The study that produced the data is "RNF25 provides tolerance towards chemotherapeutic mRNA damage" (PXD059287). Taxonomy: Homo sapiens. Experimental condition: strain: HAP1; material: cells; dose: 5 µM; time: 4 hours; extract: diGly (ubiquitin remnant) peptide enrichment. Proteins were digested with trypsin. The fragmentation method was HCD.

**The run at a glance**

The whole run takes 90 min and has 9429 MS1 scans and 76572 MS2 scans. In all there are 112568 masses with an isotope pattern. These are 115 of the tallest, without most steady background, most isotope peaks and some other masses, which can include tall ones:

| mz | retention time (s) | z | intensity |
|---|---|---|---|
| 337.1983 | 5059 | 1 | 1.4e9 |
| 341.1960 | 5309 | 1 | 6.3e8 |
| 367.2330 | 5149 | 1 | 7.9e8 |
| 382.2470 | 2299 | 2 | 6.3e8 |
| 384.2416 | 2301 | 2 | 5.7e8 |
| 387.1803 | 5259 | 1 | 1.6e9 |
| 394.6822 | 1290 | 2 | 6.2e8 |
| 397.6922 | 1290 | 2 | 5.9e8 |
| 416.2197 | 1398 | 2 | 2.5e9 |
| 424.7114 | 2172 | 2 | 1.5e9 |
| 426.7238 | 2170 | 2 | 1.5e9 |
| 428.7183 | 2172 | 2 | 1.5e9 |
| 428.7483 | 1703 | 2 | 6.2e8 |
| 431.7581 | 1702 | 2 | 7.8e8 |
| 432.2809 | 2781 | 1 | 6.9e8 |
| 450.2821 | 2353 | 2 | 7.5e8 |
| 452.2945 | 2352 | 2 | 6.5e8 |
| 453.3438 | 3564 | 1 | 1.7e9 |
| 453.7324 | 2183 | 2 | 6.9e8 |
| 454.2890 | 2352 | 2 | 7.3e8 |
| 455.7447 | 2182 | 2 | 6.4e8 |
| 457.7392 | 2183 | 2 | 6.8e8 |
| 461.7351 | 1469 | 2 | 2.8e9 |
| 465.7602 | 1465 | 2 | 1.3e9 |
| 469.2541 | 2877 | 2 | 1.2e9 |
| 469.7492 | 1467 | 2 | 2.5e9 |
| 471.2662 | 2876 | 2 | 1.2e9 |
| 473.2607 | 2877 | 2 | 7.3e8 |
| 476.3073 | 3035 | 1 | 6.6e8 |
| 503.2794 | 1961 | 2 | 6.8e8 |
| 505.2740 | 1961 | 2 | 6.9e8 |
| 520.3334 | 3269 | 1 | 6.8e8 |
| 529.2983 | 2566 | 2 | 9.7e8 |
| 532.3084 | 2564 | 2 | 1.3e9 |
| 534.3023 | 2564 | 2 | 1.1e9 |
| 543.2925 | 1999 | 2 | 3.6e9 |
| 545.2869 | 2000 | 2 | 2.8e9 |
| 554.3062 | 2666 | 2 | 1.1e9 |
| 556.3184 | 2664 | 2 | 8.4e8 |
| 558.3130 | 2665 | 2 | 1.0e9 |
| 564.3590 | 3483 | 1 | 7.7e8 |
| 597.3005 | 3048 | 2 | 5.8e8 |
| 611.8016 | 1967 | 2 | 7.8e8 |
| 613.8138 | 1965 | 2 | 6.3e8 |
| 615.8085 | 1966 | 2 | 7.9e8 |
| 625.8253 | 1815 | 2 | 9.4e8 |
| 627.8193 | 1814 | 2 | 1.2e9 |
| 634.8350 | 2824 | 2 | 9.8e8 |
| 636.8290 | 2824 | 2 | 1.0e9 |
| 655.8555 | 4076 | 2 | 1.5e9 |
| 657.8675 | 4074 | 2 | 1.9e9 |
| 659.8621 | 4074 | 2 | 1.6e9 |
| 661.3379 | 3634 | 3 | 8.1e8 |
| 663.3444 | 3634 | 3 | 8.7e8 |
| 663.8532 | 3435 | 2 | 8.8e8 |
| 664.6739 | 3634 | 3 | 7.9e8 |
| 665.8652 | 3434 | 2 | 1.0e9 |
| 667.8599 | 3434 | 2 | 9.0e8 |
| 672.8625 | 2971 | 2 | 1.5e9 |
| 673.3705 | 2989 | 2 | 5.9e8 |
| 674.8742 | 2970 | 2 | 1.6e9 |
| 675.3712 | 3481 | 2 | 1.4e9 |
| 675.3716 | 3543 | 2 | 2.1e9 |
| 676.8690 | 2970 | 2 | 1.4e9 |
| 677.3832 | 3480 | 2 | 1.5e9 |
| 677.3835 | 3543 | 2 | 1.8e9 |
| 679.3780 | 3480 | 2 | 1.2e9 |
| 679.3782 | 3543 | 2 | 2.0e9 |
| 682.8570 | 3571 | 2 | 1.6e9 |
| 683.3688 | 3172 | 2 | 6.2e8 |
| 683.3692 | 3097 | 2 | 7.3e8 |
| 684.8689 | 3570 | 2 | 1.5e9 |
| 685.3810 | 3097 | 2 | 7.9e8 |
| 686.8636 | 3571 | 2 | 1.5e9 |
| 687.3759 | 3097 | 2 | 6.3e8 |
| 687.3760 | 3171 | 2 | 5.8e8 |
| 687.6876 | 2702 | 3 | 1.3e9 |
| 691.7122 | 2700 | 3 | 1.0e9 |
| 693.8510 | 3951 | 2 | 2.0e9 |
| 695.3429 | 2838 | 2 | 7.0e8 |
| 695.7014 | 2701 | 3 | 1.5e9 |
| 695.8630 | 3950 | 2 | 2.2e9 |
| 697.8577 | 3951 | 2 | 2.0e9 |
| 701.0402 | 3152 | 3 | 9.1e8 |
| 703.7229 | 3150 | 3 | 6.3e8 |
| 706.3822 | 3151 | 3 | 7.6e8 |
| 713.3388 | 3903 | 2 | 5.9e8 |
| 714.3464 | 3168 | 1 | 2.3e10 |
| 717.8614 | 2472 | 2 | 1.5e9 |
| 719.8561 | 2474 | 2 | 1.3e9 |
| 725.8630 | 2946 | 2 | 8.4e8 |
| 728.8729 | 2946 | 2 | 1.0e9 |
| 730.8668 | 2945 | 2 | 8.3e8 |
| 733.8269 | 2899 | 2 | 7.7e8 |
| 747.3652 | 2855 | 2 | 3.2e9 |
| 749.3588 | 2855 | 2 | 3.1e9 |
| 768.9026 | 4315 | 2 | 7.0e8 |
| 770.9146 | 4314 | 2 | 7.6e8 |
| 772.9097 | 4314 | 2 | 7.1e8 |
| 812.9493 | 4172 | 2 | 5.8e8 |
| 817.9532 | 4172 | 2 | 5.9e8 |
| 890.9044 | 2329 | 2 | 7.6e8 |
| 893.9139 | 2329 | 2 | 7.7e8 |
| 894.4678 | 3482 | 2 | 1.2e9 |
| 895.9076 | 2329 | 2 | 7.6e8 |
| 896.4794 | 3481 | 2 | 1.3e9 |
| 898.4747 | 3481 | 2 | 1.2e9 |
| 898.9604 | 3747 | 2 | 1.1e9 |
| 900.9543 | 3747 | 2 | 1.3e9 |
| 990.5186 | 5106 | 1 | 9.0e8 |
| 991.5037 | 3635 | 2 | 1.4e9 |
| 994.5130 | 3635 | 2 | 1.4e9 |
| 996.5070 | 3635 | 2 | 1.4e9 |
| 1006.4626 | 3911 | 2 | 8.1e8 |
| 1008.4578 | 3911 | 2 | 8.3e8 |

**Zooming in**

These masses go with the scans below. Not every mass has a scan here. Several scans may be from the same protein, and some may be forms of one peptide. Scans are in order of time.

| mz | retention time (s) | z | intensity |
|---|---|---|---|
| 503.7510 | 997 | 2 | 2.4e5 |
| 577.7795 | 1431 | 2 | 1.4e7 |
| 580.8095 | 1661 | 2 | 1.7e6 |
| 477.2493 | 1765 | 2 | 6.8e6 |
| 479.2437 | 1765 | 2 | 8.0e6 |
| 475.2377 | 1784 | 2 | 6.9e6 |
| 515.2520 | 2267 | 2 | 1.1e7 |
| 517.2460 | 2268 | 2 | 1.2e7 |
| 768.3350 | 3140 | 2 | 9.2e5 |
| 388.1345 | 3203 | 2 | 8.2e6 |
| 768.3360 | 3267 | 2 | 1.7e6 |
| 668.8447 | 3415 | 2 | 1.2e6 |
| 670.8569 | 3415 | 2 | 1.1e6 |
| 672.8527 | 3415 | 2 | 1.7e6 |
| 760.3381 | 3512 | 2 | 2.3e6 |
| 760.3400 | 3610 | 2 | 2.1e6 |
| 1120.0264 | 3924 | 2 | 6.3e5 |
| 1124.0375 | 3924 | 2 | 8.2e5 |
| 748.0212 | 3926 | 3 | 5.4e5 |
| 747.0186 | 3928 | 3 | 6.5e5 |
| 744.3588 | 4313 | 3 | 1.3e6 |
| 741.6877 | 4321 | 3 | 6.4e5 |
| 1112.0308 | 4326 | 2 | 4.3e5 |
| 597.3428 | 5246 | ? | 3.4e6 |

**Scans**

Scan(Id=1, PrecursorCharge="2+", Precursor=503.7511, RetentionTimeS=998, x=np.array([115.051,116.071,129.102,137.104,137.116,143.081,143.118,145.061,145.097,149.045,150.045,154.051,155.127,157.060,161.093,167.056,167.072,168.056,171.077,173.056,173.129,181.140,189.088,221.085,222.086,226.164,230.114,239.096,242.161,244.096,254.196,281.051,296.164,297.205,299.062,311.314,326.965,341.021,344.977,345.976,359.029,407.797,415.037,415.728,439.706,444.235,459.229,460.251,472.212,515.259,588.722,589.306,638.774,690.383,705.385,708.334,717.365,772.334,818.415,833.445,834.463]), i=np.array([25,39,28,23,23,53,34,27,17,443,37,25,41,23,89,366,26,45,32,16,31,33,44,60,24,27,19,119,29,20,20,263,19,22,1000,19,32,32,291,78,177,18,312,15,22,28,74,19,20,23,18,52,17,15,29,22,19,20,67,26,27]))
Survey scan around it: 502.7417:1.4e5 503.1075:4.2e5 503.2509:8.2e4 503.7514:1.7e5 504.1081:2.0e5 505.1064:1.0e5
Match: TSTQEYAAK[+8.0142], 0.85
Peaks accounted for:
- 137.12: y1-H2O
- 155.13: y1
- 161.09: a2
- 171.08: b2-H2O
- 189.09: b2
- 226.16: y2
- 297.21: y3
- 589.31: y5
- 717.37: y6
- 818.42: y7

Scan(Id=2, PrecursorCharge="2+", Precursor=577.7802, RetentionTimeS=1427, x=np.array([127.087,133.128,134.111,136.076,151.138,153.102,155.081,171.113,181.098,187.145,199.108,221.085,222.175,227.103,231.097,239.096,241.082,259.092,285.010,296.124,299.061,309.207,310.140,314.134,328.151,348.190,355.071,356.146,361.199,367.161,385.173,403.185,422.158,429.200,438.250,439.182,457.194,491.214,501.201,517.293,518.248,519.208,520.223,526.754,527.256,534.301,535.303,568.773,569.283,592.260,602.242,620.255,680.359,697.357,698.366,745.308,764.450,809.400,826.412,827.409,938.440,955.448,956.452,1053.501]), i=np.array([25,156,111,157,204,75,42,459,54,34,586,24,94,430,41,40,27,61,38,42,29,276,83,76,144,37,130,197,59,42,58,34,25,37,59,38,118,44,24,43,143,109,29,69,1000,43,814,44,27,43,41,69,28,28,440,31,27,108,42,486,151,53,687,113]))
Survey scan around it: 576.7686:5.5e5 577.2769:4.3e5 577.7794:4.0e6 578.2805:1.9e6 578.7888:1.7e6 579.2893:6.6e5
Match: TPEEYPESAK[+4.0251], 0.99
Peaks accounted for:
- 133.13: y1-H2O
- 134.11: y1-NH3
- 136.08: Imm-Y
- 151.14: y1
- 171.11: a2
- 181.10: b2-H2O
- 199.11: b2
- 222.18: y2
- 227.10: int PE
- 231.10: int EE-CO
- 241.08: int EE-H2O
- 259.09: int EE
- 296.12: int PES-H2O
- 309.21: y3
- 310.14: b3-H2O
- 314.13: int PES
- 328.15: b3
- 356.15: int PEE
- 385.17: int PESA
- 422.16: int EEY
- 429.20: a4
- 438.25: y4
- 439.18: b4-H2O
- 457.19: b4
- 517.29: y5-H2O
- 518.25: y9-H2O²⁺
- 519.21: int PEEY
- 527.26: y9²⁺
- 535.30: y5
- 568.77: parent-H2O²⁺
- 592.26: a5
- 602.24: b5-H2O
- 620.26: b5
- 680.36: y6-H2O
- 698.37: y6
- 745.31: int PEEYPE
- 809.40: y7-H2O
- 827.41: y7
- 938.44: y8-H2O
- 956.45: y8
- 1053.50: y9

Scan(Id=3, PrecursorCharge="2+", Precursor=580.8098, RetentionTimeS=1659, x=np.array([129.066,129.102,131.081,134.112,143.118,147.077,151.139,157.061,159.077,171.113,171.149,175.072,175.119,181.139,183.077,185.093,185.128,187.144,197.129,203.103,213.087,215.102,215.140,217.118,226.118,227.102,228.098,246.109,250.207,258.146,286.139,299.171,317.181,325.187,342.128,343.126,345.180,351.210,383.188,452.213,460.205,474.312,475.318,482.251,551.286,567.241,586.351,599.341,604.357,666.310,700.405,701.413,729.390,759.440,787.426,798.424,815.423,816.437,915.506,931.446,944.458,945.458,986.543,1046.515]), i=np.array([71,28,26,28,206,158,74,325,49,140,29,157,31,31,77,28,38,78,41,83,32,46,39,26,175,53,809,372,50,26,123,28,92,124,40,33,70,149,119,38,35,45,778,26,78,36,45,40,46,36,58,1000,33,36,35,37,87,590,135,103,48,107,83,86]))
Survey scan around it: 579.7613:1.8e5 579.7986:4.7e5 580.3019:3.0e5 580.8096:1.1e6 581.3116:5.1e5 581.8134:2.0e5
Match: SSAVDPEPQVK[+4.0251], 0.99
Peaks accounted for:
- 131.08: int SA-CO
- 134.11: y1-NH3
- 143.12: int AV-CO
- 147.08: a2
- 151.14: y1
- 157.06: b2-H2O
- 159.08: int SA
- 171.11: int AV
- 175.07: b2
- 185.09: int DP-CO
- 213.09: int DP
- 215.10: int VD
- 226.12: int PQ
- 227.10: int PE
- 228.10: b3-H2O
- 246.11: b3
- 250.21: y2
- 258.15: int SAV
- 286.14: int AVD
- 317.18: a4
- 325.19: int PQV
- 342.13: int DPE
- 345.18: b4
- 351.21: y6²⁺
- 452.21: int PEPQ
- 460.21: b5
- 475.32: y4
- 551.29: int PEPQV
- 586.35: y5-H2O
- 604.36: y5
- 701.41: y6
- 798.42: y7-H2O
- 816.44: y7
- 915.51: y8
- 986.54: y9

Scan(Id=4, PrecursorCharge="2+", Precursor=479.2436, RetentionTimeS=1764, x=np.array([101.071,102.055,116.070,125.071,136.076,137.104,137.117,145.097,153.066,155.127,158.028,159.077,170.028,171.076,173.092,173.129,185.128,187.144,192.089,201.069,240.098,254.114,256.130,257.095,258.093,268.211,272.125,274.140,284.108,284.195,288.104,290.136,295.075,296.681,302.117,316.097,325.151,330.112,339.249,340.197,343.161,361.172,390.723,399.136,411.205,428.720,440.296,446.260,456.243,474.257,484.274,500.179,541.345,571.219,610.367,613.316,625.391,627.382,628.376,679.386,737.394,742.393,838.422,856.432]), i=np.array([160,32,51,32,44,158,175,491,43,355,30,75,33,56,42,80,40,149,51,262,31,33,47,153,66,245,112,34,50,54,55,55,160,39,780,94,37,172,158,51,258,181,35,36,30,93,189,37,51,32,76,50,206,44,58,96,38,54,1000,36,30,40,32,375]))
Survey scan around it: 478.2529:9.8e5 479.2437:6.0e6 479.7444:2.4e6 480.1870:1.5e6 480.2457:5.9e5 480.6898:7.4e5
Match: TC[+125.0477]STTALK[+8.0142], 0.90
Peaks accounted for:
- 137.12: y1-H2O
- 145.10: int TA-CO
- 155.13: y1
- 173.09: int TA
- 185.13: int AL
- 256.13: int TTA-H2O
- 268.21: y2
- 272.13: int STT-H2O
- 274.14: int TTA
- 290.14: int STT
- 302.12: a2
- 316.10: int C[+125.0477]S
- 330.11: b2
- 339.25: y3
- 361.17: int STTA
- 399.14: b3-H2O
- 428.72: y7²⁺
- 440.30: y4
- 500.18: b4-H2O
- 541.35: y5
- 610.37: y6-H2O
- 628.38: y6
- 838.42: y7-H2O
- 856.43: y7

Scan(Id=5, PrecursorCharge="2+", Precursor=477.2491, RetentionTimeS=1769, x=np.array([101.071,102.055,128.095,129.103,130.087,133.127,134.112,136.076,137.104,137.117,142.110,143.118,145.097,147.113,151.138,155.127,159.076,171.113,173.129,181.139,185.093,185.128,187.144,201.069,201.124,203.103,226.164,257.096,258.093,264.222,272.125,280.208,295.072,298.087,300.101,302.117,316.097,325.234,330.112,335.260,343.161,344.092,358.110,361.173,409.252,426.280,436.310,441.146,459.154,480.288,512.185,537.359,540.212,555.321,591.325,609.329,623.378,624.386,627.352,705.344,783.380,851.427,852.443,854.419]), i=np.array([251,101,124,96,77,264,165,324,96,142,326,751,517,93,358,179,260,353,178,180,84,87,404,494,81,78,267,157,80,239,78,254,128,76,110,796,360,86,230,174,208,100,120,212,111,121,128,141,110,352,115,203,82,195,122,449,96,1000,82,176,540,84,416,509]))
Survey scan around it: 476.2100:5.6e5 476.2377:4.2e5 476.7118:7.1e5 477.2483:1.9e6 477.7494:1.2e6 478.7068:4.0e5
Compared with scan 4, this peptide measures about 3.99 Da lighter. Shared peaks include scan 4's b2. Shifted by that mass: that scan's y1 to 151.14, y2 to 264.22, y3 to 335.26, y4 to 436.31, y5 to 537.36.
Match: TC[+125.0477]STTALK[+4.0251], 0.90
Peaks accounted for:
- 133.13: y1-H2O
- 134.11: y1-NH3
- 151.14: y1
- 264.22: y2
- 302.12: a2
- 330.11: b2
- 335.26: y3
- 361.17: int STTA
- 436.31: y4
- 537.36: y5
- 624.39: y6
- 852.44: y7

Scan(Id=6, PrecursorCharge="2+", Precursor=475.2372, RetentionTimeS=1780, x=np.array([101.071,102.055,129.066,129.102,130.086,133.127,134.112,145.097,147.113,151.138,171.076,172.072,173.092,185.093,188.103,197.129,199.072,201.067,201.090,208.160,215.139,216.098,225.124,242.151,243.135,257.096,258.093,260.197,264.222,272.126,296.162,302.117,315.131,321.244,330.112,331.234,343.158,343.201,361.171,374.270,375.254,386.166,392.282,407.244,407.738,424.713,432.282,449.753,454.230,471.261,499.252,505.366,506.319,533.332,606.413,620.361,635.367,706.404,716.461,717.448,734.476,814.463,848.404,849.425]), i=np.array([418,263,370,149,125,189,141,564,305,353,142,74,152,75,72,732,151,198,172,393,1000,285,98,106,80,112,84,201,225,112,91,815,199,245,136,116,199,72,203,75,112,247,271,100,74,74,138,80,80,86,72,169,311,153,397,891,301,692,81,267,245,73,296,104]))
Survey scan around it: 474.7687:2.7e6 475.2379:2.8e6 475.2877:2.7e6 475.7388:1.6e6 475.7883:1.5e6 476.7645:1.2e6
Against scan 5, the neutral mass is about 4.02 Da lighter. Recurring here: scan 5's b2. Moved by the same mass: scan 5's y1 to 147.11, y2 to 260.20, y3 to 331.23, y4 to 432.28, y5 to 533.33.
Match: TC[+125.0477]STTALK, 0.90
Peaks accounted for:
- 129.10: y1-H2O
- 130.09: y1-NH3
- 147.11: y1
- 260.20: y2
- 302.12: a2
- 330.11: b2
- 331.23: y3
- 361.17: int STTA
- 424.71: y7²⁺
- 432.28: y4
- 533.33: y5
- 620.36: y6

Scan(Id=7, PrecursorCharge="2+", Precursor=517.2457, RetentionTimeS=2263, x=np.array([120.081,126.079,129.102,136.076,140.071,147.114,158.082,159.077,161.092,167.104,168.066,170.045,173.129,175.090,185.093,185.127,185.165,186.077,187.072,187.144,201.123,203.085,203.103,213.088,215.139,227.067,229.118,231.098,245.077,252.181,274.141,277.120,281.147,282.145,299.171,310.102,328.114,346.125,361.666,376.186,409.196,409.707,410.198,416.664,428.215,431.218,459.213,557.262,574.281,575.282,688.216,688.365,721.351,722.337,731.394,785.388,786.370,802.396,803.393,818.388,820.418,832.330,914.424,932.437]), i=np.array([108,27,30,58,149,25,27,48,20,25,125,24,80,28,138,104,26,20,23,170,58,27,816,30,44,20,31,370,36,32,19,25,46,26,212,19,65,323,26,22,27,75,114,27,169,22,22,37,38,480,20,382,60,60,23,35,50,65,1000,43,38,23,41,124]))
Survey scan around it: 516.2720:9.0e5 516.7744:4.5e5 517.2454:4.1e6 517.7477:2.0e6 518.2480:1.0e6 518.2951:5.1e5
Match: TEDLFENR[+10.0083], 0.99
Peaks accounted for:
- 120.08: Imm-F
- 185.13: y1
- 201.12: int DL-CO
- 203.10: a2
- 213.09: b2-H2O
- 227.07: int ED-H2O
- 229.12: int DL
- 231.10: b2
- 245.08: int ED
- 277.12: int FE
- 282.15: y2-NH3
- 299.17: y2
- 328.11: b3-H2O
- 346.13: b3
- 376.19: int DLF
- 410.20: y3-H2O
- 428.22: y3
- 431.22: a4
- 459.21: b4
- 575.28: y4
- 688.37: y5
- 785.39: y6-H2O
- 786.37: y6-NH3
- 803.39: y6
- 832.33: b7-NH3
- 914.42: y7-H2O
- 932.44: y7

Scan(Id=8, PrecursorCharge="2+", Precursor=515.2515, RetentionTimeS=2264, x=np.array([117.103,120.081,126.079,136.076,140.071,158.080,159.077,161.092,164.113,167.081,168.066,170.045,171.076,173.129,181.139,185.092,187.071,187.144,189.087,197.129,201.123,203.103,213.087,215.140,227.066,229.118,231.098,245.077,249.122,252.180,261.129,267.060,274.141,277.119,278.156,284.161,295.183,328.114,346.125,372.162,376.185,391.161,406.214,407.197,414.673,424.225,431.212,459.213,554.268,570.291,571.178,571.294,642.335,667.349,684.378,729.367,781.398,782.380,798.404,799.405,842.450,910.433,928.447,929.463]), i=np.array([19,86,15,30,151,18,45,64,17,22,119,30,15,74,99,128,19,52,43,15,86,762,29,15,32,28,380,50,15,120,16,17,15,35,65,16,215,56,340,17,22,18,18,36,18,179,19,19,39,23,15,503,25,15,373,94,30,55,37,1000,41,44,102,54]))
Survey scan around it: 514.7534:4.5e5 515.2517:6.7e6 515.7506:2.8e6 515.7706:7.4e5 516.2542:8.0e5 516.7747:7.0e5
Compared with scan 7, the neutral mass is about 3.99 Da lighter. The peaks in common include that scan's b2, b3 and b4. Shifted by that mass: that scan's y1 to 181.14, y2 to 295.18, y3 to 424.23, y4 to 571.29, y5 to 684.38.
Match: TEDLFENR[+6.0201], 0.99
Peaks accounted for:
- 120.08: Imm-F
- 164.11: y1-NH3
- 181.14: y1
- 201.12: int DL-CO
- 203.10: a2
- 213.09: b2-H2O
- 227.07: int ED-H2O
- 229.12: int DL
- 231.10: b2
- 245.08: int ED
- 249.12: int FE-CO
- 277.12: int FE
- 278.16: y2-NH3
- 295.18: y2
- 328.11: b3-H2O
- 346.13: b3
- 376.19: int DLF
- 391.16: int FEN
- 406.21: y3-H2O
- 407.20: y3-NH3
- 424.23: y3
- 431.21: a4
- 459.21: b4
- 554.27: y4-NH3
- 571.29: y4
- 667.35: y5-NH3
- 684.38: y5
- 781.40: y6-H2O
- 782.38: y6-NH3
- 799.41: y6
- 910.43: y7-H2O
- 928.45: y7

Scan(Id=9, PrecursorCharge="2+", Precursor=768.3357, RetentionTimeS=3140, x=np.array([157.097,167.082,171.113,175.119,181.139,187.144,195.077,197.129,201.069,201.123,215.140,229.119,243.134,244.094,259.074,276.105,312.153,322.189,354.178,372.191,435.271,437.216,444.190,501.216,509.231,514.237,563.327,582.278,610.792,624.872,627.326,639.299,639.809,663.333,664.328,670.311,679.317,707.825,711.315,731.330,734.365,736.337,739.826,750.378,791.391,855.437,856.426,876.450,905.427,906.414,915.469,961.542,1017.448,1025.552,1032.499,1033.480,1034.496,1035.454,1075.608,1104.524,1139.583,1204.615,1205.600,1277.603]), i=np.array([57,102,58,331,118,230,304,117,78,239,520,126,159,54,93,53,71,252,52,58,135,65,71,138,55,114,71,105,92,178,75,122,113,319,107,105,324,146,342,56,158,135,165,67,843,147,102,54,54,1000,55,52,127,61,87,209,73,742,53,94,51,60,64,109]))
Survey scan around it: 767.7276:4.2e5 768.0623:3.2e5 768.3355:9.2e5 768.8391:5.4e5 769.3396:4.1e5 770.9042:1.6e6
Match: [-17.0265]-QM[+15.9949]K[+114.0429]EDGAC[+125.0477]LFR, 0.90
Peaks accounted for:
- 175.12: y1
- 195.08: b2-CH4SO
- 244.09: int DGA
- 259.07: b2
- 322.19: y2
- 354.18: int K[+114.0429]E-H2O
- 372.19: int K[+114.0429]E
- 435.27: y3
- 437.22: b3-CH4SO
- 501.22: b3
- 509.23: y8-H2O²⁺
- 639.30: y9²⁺
- 663.33: y4
- 734.37: y5
- 736.34: parent-CH4SO²⁺
- 791.39: y6
- 906.41: y7
- 1017.45: y8-H2O
- 1035.45: y8
- 1277.60: y9

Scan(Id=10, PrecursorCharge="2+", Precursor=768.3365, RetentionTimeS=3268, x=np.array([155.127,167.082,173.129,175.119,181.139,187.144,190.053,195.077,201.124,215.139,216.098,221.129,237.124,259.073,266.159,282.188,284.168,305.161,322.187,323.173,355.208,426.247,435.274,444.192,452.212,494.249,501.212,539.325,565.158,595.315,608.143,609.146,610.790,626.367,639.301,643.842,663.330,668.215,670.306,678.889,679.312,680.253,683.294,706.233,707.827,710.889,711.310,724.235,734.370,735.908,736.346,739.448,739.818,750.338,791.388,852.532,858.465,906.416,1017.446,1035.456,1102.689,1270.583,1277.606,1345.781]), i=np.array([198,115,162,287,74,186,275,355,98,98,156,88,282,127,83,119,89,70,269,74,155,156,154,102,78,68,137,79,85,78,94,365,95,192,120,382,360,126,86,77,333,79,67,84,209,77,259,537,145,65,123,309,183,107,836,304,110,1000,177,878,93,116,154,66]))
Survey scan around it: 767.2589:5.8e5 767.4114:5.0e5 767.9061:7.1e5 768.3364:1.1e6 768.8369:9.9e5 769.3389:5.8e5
The same precursor as scan 9, but 2 min later. Recurring here: that scan's y3, y4, y5, y6, y7, y8, y9 and y9²⁺.
Match: [-17.0265]-QM[+15.9949]K[+114.0429]EDGAC[+125.0477]LFR, 0.90
Peaks accounted for:
- 175.12: y1
- 195.08: b2-CH4SO
- 259.07: b2
- 305.16: y2-NH3
- 322.19: y2
- 435.27: y3
- 501.21: b3
- 639.30: y9²⁺
- 663.33: y4
- 734.37: y5
- 791.39: y6
- 906.42: y7
- 1017.45: y8-H2O
- 1035.46: y8
- 1277.61: y9

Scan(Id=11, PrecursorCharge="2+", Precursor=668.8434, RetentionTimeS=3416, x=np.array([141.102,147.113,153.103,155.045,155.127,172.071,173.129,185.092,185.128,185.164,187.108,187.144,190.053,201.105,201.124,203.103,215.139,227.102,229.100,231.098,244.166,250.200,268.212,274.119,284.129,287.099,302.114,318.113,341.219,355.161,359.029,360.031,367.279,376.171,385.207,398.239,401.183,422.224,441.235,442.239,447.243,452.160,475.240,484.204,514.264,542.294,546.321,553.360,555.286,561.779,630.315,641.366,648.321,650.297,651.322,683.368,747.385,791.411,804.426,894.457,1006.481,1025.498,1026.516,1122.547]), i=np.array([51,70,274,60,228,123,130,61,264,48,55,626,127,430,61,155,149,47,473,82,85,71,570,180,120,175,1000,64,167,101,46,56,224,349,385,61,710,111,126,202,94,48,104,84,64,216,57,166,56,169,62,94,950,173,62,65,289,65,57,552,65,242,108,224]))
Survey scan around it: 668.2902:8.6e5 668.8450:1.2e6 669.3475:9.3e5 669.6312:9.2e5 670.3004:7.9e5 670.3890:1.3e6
Match: TIPMFVPESTSK, 0.99
Peaks accounted for:
- 147.11: y1
- 187.14: a2
- 215.14: b2
- 376.17: int PMF
- 422.22: y4
- 475.24: int PMFV
- 561.78: y10²⁺
- 630.32: y6-H2O
- 648.32: y6
- 747.39: y7
- 894.46: y8
- 1025.50: y9
- 1122.55: y10

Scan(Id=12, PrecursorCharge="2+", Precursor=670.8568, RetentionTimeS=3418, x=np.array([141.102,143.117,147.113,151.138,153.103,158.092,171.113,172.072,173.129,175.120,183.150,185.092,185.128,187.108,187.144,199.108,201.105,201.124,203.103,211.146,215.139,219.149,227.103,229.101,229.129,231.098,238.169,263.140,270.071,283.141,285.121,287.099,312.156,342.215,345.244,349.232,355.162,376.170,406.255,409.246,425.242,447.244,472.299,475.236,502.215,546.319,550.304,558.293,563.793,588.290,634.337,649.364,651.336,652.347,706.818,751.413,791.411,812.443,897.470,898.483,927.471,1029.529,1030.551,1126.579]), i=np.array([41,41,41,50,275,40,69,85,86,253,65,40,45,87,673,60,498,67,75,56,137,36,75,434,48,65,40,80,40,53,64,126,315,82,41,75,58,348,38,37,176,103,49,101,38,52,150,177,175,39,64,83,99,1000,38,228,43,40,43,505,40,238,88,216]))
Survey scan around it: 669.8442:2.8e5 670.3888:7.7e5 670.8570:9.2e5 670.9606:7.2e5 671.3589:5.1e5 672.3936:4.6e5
Relative to scan 11, the neutral mass is about 4.03 Da heavier. Recurring here: that scan's b2. Moved by the same mass: scan 11's y1 to 151.14, y6 to 652.35, y7 to 751.41, y8 to 898.48, y9 to 1029.53.
Match: TIPMFVPESTSK[+4.0251], 0.99
Peaks accounted for:
- 151.14: y1
- 187.14: a2
- 215.14: b2
- 238.17: y2
- 376.17: int PMF
- 475.24: int PMFV
- 502.22: int PESTS
- 563.79: y10²⁺
- 634.34: y6-H2O
- 652.35: y6
- 751.41: y7
- 898.48: y8
- 1029.53: y9
- 1126.58: y10

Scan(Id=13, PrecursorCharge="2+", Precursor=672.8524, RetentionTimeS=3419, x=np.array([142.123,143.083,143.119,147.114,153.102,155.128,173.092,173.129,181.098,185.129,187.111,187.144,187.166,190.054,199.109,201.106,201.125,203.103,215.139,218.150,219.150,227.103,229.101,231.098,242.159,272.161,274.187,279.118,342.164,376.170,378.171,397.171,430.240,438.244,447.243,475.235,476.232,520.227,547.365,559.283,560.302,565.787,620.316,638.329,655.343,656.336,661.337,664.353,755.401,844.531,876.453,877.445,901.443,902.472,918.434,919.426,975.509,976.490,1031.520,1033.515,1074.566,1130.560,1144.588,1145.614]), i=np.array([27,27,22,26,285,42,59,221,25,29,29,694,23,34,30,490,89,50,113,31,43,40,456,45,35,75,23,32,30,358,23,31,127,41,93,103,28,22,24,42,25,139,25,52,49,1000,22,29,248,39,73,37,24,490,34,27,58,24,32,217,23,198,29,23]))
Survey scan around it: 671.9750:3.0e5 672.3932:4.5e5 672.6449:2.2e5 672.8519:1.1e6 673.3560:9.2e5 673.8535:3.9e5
Compared with scan 11, the neutral mass is about 8.02 Da heavier. The peaks in common include scan 11's b2. Shifted by that mass: that scan's y1 to 155.13, y4 to 430.24, y6 to 656.34, y7 to 755.40, y8 to 902.47.
Match: TIPMFVPESTSK[+8.0142], 0.99
Peaks accounted for:
- 155.13: y1
- 187.14: a2
- 199.11: int PE-CO
- 201.11: int PM-CO
- 215.14: b2
- 227.10: int PE
- 229.10: int PM
- 242.16: y2
- 279.12: int MF
- 376.17: int PMF
- 430.24: y4
- 475.24: int PMFV
- 559.28: y5
- 565.79: y10²⁺
- 638.33: y6-H2O
- 656.34: y6
- 755.40: y7
- 902.47: y8
- 1033.52: y9
- 1130.56: y10

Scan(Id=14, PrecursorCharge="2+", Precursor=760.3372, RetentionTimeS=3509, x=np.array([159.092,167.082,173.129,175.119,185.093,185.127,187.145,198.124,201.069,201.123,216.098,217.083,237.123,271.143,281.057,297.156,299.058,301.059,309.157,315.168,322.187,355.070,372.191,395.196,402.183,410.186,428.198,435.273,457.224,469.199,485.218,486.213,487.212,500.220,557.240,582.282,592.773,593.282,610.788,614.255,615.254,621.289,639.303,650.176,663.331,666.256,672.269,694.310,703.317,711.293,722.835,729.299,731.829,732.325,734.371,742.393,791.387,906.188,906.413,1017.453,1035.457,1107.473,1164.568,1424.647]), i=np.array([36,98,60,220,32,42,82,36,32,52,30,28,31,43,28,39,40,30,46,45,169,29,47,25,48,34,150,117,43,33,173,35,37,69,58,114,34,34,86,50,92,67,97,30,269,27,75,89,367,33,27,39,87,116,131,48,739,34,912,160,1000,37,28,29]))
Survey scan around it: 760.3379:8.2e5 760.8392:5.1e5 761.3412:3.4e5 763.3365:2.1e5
Against scan 9, the neutral mass is about 16.00 Da lighter. The peaks in common include that scan's y2, y3, y4, y5, y6, y7, y8 and y9²⁺. Moved by the same mass: that scan's b3 to 485.22.
Match: [-17.0265]-QMK[+114.0429]EDGAC[+125.0477]LFR, 0.90
Peaks accounted for:
- 175.12: y1
- 322.19: y2
- 372.19: int K[+114.0429]E
- 435.27: y3
- 457.22: a3
- 485.22: b3
- 487.21: int K[+114.0429]ED
- 614.26: b4
- 639.30: y9²⁺
- 663.33: y4
- 729.30: b5
- 734.37: y5
- 791.39: y6
- 906.41: y7
- 1017.45: y8-H2O
- 1035.46: y8

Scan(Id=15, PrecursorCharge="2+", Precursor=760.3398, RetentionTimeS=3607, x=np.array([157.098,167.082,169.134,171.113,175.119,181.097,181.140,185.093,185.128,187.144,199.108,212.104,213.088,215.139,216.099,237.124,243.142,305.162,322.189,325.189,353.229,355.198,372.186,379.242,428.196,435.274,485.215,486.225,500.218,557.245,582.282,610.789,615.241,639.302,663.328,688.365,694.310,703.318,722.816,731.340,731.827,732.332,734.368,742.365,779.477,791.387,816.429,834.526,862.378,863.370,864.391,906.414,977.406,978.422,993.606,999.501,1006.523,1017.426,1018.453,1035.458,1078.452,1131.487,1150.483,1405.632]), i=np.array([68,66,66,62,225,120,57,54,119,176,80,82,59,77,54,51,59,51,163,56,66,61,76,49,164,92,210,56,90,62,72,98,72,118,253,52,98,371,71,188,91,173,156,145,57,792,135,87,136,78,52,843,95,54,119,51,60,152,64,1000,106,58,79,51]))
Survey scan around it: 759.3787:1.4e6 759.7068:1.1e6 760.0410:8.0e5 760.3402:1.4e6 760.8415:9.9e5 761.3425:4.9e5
The same precursor as scan 14, but 2 min later. The peaks in common include scan 14's y2, y3, y4, y5, y6, y7, y8 and y9²⁺.
Match: [-17.0265]-QMK[+114.0429]EDGAC[+125.0477]LFR, 0.90
Peaks accounted for:
- 175.12: y1
- 305.16: y2-NH3
- 322.19: y2
- 372.19: int K[+114.0429]E
- 435.27: y3
- 485.22: b3
- 639.30: y9²⁺
- 663.33: y4
- 734.37: y5
- 791.39: y6
- 906.41: y7
- 1035.46: y8

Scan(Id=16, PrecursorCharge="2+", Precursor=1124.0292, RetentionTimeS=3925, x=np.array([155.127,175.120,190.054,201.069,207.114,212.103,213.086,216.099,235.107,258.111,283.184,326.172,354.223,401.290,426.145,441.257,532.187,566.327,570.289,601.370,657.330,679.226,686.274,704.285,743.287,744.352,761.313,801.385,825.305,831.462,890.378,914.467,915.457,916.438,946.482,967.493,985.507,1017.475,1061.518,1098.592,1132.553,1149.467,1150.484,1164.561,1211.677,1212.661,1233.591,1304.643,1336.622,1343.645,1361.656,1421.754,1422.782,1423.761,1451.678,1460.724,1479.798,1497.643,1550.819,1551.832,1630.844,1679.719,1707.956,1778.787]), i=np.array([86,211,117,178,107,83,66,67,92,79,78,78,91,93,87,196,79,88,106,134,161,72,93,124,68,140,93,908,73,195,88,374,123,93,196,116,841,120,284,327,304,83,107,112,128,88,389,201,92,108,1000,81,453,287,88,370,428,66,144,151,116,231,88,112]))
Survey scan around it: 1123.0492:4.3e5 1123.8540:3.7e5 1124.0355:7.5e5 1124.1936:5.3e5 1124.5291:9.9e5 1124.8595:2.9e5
Match: SFC[+125.0477]SM[+15.9949]AGPNLIAIGSSESAQK[+8.0142], 0.90
Peaks accounted for:
- 155.13: y1
- 207.11: a2
- 212.10: int PN
- 235.11: b2
- 283.18: y2
- 354.22: y3
- 441.26: y4
- 532.19: b4-H2O
- 570.29: y5
- 657.33: y6
- 679.23: b5-H2O
- 744.35: y7
- 801.39: y8
- 825.31: b7
- 914.47: y9
- 967.49: y10-H2O
- 985.51: y10
- 1098.59: y11
- 1149.47: b10
- 1211.68: y12
- 1422.78: y14
- 1479.80: y15
- 1550.82: y16
- 1551.83: y16 iso1

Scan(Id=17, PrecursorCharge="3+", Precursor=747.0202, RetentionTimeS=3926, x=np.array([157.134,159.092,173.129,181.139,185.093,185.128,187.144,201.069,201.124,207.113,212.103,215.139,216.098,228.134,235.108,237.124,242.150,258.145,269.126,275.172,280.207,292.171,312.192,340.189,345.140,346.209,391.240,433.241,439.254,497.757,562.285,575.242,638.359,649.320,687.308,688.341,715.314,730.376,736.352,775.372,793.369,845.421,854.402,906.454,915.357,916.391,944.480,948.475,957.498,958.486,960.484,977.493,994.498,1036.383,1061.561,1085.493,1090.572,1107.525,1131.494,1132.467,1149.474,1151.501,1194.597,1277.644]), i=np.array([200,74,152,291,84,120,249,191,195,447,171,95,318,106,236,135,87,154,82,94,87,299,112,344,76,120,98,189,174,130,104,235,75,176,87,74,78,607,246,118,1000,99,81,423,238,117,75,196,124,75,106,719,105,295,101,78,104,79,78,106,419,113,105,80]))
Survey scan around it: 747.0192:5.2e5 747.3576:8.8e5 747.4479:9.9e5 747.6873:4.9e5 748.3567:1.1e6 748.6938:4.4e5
Relative to scan 16, this peptide measures about 8.01 Da lighter. Recurring here: that scan's b2 and b10. Shifted by that mass: scan 16's y2 to 275.17, y3 to 346.21, y4 to 433.24, y5 to 562.29, y6 to 649.32.
Match: SFC[+125.0477]SM[+15.9949]AGPNLIAIGSSESAQK, 0.90
Peaks accounted for:
- 157.13: int IA-CO
- 185.13: int IA
- 207.11: a2
- 212.10: int PN
- 228.13: int NL
- 235.11: b2
- 242.15: int AIG
- 258.15: y2-NH3
- 269.13: int GPN
- 275.17: y2
- 346.21: y3
- 433.24: y4
- 562.29: y5
- 649.32: y6
- 736.35: y7
- 793.37: y8
- 845.42: y17²⁺
- 906.45: y9
- 977.49: y10
- 1036.38: b9
- 1090.57: y11
- 1149.47: b10

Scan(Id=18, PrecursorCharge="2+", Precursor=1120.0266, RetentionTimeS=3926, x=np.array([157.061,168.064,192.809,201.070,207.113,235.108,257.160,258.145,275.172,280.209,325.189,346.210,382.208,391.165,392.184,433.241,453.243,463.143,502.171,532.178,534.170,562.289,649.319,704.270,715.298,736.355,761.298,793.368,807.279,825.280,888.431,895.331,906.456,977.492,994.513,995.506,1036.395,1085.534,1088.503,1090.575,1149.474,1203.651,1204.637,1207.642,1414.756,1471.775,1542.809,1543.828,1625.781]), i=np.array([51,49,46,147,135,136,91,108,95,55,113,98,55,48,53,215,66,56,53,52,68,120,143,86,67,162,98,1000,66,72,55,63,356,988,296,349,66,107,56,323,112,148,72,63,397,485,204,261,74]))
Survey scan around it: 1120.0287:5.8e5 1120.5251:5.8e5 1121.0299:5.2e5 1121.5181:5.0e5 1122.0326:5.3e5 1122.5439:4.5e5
The same neutral mass as scan 17, at another charge and at about the same time. Shared peaks include that scan's y4, y5, y6, y7, y8, y9, y10 and y11.
Match: SFC[+125.0477]SM[+15.9949]AGPNLIAIGSSESAQK, 0.90
Peaks accounted for:
- 207.11: a2
- 235.11: b2
- 257.16: y2-H2O
- 258.15: y2-NH3
- 275.17: y2
- 325.19: int PNL
- 346.21: y3
- 382.21: int GPNL
- 433.24: y4
- 534.17: int C[+125.0477]SM[+15.9949]A
- 562.29: y5
- 649.32: y6
- 704.27: b6-CH4SO
- 736.36: y7
- 761.30: b7-CH4SO
- 793.37: y8
- 807.28: b7-H2O
- 906.46: y9
- 977.49: y10
- 1036.40: b9
- 1090.58: y11
- 1149.47: b10
- 1203.65: y12
- 1414.76: y14
- 1471.78: y15
- 1542.81: y16

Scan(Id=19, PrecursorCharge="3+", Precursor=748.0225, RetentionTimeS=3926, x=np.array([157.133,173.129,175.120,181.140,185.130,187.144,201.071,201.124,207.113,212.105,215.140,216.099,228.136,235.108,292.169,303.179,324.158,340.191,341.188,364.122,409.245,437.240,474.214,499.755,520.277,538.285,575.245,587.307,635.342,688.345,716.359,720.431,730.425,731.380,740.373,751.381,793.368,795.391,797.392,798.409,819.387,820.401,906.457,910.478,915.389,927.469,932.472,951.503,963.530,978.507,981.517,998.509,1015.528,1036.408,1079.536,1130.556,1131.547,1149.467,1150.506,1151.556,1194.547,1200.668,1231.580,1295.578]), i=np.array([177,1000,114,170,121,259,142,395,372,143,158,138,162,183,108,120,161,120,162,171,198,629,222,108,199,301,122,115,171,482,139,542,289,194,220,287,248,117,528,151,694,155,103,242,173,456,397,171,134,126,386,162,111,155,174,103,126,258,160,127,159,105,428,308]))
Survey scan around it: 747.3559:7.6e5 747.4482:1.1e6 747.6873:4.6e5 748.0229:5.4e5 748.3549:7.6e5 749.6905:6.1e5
Match: SFC[+125.0477]SM[+15.9949]AGPNLIAIGSSESAQK at M+3, 0.35
Peaks accounted for:
- 207.11: a2
- 235.11: b2
- 793.37: y8
- 906.46: y9
- 1149.47: b10

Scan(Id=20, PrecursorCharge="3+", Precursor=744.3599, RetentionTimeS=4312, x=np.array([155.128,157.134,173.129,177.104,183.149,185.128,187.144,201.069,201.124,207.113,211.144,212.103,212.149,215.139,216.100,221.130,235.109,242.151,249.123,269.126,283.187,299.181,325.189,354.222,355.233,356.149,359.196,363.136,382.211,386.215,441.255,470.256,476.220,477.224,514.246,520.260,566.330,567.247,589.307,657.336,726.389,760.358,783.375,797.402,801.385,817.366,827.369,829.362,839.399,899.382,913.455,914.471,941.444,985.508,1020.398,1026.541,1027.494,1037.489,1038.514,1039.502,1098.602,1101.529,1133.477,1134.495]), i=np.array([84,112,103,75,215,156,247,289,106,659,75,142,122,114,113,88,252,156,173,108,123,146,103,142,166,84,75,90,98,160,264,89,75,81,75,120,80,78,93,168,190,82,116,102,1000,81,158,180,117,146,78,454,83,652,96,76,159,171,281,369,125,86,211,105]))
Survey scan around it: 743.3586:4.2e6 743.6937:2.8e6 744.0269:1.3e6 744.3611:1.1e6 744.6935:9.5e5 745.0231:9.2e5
Against scan 16, this peptide measures about 15.99 Da lighter. The peaks in common include scan 16's y2, y3, y4, y6, y8, y9, y10 and y11. Moved by the same mass: that scan's b10 to 1133.48.
Match: SFC[+125.0477]SMAGPNLIAIGSSESAQK[+8.0142], 0.90
Peaks accounted for:
- 155.13: y1
- 157.13: int IA-CO
- 185.13: int IA
- 207.11: a2
- 212.10: int PN
- 221.13: y4²⁺
- 235.11: b2
- 242.15: int AIG
- 269.13: int GPN
- 283.19: y2
- 325.19: int PNL
- 354.22: y3
- 355.23: int IAIG
- 382.21: int GPNL
- 441.26: y4
- 657.34: y6
- 783.38: y8-H2O
- 801.39: y8
- 914.47: y9
- 985.51: y10
- 1020.40: b9
- 1098.60: y11
- 1133.48: b10

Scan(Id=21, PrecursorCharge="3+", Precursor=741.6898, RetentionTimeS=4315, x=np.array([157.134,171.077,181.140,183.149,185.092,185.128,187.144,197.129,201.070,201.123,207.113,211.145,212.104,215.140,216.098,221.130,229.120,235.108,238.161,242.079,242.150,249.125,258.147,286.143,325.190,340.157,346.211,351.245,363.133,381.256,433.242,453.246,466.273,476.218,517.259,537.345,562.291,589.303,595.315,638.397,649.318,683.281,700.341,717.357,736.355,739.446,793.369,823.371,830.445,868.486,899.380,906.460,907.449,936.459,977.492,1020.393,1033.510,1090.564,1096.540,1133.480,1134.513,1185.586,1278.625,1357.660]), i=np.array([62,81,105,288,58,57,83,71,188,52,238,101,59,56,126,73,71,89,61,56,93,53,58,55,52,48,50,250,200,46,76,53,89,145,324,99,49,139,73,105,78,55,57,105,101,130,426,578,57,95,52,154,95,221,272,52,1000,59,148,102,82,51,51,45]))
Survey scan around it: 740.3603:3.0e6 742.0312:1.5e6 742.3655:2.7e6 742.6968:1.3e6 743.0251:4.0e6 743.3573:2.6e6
Relative to scan 20, the neutral mass is about 8.01 Da lighter. The peaks in common include that scan's b2, b9 and b10. Moved by the same mass: scan 20's y3 to 346.21, y4 to 433.24, y6 to 649.32, y8 to 793.37, y9 to 906.46.
Match: SFC[+125.0477]SMAGPNLIAIGSSESAQK, 0.90
Peaks accounted for:
- 207.11: a2
- 235.11: b2
- 242.15: int AIG
- 258.15: y2-NH3
- 325.19: int PNL
- 346.21: y3
- 433.24: y4
- 562.29: y5
- 649.32: y6
- 736.36: y7
- 793.37: y8
- 906.46: y9
- 977.49: y10
- 1020.39: b9
- 1090.56: y11
- 1133.48: b10

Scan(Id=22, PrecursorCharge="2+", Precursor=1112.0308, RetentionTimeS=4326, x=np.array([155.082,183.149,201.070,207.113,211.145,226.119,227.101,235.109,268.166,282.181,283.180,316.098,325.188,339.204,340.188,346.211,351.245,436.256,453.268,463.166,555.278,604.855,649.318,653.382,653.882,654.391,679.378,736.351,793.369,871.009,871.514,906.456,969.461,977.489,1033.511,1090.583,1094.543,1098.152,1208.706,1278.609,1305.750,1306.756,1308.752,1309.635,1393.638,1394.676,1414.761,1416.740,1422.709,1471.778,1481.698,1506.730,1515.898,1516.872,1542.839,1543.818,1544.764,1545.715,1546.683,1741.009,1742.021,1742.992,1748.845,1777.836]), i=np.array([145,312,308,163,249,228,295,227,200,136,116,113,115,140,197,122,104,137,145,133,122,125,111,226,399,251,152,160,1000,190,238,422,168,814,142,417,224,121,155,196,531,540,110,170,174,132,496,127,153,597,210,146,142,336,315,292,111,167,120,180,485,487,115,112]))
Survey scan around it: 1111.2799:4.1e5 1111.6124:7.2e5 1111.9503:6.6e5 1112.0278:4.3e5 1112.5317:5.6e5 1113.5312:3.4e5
Same neutral mass as scan 21, at another charge and at about the same time. The peaks in common include scan 21's b2, y3, y6, y7, y8, y9, y10 and y11.
Match: SFC[+125.0477]SMAGPNLIAIGSSESAQK, 0.90
Peaks accounted for:
- 207.11: a2
- 226.12: int AGP
- 235.11: b2
- 325.19: int PNL
- 346.21: y3
- 463.17: b3
- 649.32: y6
- 736.35: y7
- 793.37: y8
- 906.46: y9
- 977.49: y10
- 1090.58: y11
- 1414.76: y14
- 1471.78: y15
Probably co-isolated: GIPLATGDTSPEPELLPGAPLPPPKEVINGNIK, charge 3, m/z 1111.28; its peaks: b3 268.17, y11 1208.71, y12 1305.75, y14 1515.90, y17 1741.01

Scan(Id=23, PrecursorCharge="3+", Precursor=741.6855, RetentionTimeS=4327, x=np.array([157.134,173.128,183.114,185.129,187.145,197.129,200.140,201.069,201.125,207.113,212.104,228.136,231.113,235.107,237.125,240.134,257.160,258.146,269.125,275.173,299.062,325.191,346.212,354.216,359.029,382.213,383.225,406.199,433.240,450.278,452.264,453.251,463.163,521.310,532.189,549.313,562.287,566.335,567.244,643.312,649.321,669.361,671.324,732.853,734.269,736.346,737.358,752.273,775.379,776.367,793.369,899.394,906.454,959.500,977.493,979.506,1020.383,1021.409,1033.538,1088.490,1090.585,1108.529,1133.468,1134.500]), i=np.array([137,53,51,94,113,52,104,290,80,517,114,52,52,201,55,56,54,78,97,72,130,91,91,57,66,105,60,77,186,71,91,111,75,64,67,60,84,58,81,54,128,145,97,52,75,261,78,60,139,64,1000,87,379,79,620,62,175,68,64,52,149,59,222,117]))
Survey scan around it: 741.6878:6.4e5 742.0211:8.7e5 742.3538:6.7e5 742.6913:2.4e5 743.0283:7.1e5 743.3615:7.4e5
The same neutral mass as scan 22, in a different charge state and at about the same time. The peaks in common include that scan's b3, y3, y6, y7, y8, y9, y10 and y11.
Match: SFC[+125.0477]SMAGPNLIAIGSSESAQK, 0.90
Peaks accounted for:
- 157.13: int IA-CO
- 185.13: int IA
- 200.14: int NL-CO
- 207.11: a2
- 212.10: int PN
- 228.14: int NL
- 235.11: b2
- 257.16: y2-H2O
- 258.15: y2-NH3
- 269.13: int GPN
- 275.17: y2
- 346.21: y3
- 433.24: y4
- 463.16: b3
- 532.19: b4-H2O
- 562.29: y5
- 649.32: y6
- 734.27: b6-H2O
- 736.35: y7
- 752.27: b6
- 793.37: y8
- 906.45: y9
- 977.49: y10
- 1020.38: b9
- 1090.59: y11
- 1133.47: b10

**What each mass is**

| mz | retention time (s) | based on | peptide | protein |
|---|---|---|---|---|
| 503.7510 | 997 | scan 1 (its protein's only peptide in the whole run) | TSTQEYAAK[+8.0142] | CAMK2G (rests on one peptide) |
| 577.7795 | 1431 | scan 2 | TPEEYPESAK[+4.0251] | DDAH1 |
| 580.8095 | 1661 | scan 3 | SSAVDPEPQVK[+4.0251] | HP1BP3 |
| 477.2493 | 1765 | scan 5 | TC[+125.0477]STTALK[+4.0251] | HP1BP3 |
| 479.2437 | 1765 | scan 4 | TC[+125.0477]STTALK[+8.0142] | HP1BP3 |
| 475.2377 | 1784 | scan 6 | TC[+125.0477]STTALK | HP1BP3 |
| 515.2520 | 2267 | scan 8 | TEDLFENR[+6.0201] | LARP4B |
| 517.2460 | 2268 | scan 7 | TEDLFENR[+10.0083] | LARP4B |
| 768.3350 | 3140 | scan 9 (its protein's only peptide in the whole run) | [-17.0265]-QM[+15.9949]K[+114.0429]EDGAC[+125.0477]LFR | OTUD5 (rests on one peptide) |
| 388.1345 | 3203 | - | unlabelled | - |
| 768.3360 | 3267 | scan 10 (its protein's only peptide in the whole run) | [-17.0265]-QM[+15.9949]K[+114.0429]EDGAC[+125.0477]LFR | OTUD5 (rests on one peptide) |
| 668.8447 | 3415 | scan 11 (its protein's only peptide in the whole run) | TIPMFVPESTSK | B9D1 (rests on one peptide) |
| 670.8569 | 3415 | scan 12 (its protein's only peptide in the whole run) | TIPMFVPESTSK[+4.0251] | B9D1 (rests on one peptide) |
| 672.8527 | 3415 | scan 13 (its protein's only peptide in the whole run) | TIPMFVPESTSK[+8.0142] | B9D1 (rests on one peptide) |
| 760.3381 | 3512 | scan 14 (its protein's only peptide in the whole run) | [-17.0265]-QMK[+114.0429]EDGAC[+125.0477]LFR | OTUD5 (rests on one peptide) |
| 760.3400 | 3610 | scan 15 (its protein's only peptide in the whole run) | [-17.0265]-QMK[+114.0429]EDGAC[+125.0477]LFR | OTUD5 (rests on one peptide) |
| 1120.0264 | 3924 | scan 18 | SFC[+125.0477]SM[+15.9949]AGPNLIAIGSSESAQK | DDAH1 |
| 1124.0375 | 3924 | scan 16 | SFC[+125.0477]SM[+15.9949]AGPNLIAIGSSESAQK[+8.0142] | DDAH1 |
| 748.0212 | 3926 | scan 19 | SFC[+125.0477]SM[+15.9949]AGPNLIAIGSSESAQK at M+3 (only a guess) | DDAH1, if the peptide is right |
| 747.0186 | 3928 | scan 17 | SFC[+125.0477]SM[+15.9949]AGPNLIAIGSSESAQK | DDAH1 |
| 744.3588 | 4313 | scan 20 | SFC[+125.0477]SMAGPNLIAIGSSESAQK[+8.0142] | DDAH1 |
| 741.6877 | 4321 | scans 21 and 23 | SFC[+125.0477]SMAGPNLIAIGSSESAQK | DDAH1 |
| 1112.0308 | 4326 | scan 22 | SFC[+125.0477]SMAGPNLIAIGSSESAQK | DDAH1 |
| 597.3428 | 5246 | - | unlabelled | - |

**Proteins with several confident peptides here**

- Scans 2, 16, 17, 18, 20, 21, 22 and 23: 2 peptides of N(G),N(G)-dimethylarginine dimethylaminohydrolase 1 (DDAH1, O94760). These scans cover residues 176-196 and 238-247 of its 285 residues. Scan 19 may belong here too.
- Scans 3, 4, 5 and 6: 2 peptides of Heterochromatin protein 1-binding protein 3 (HP1BP3, Q5SSJ5). These scans cover residues 248-258 and 358-365 of its 553 residues.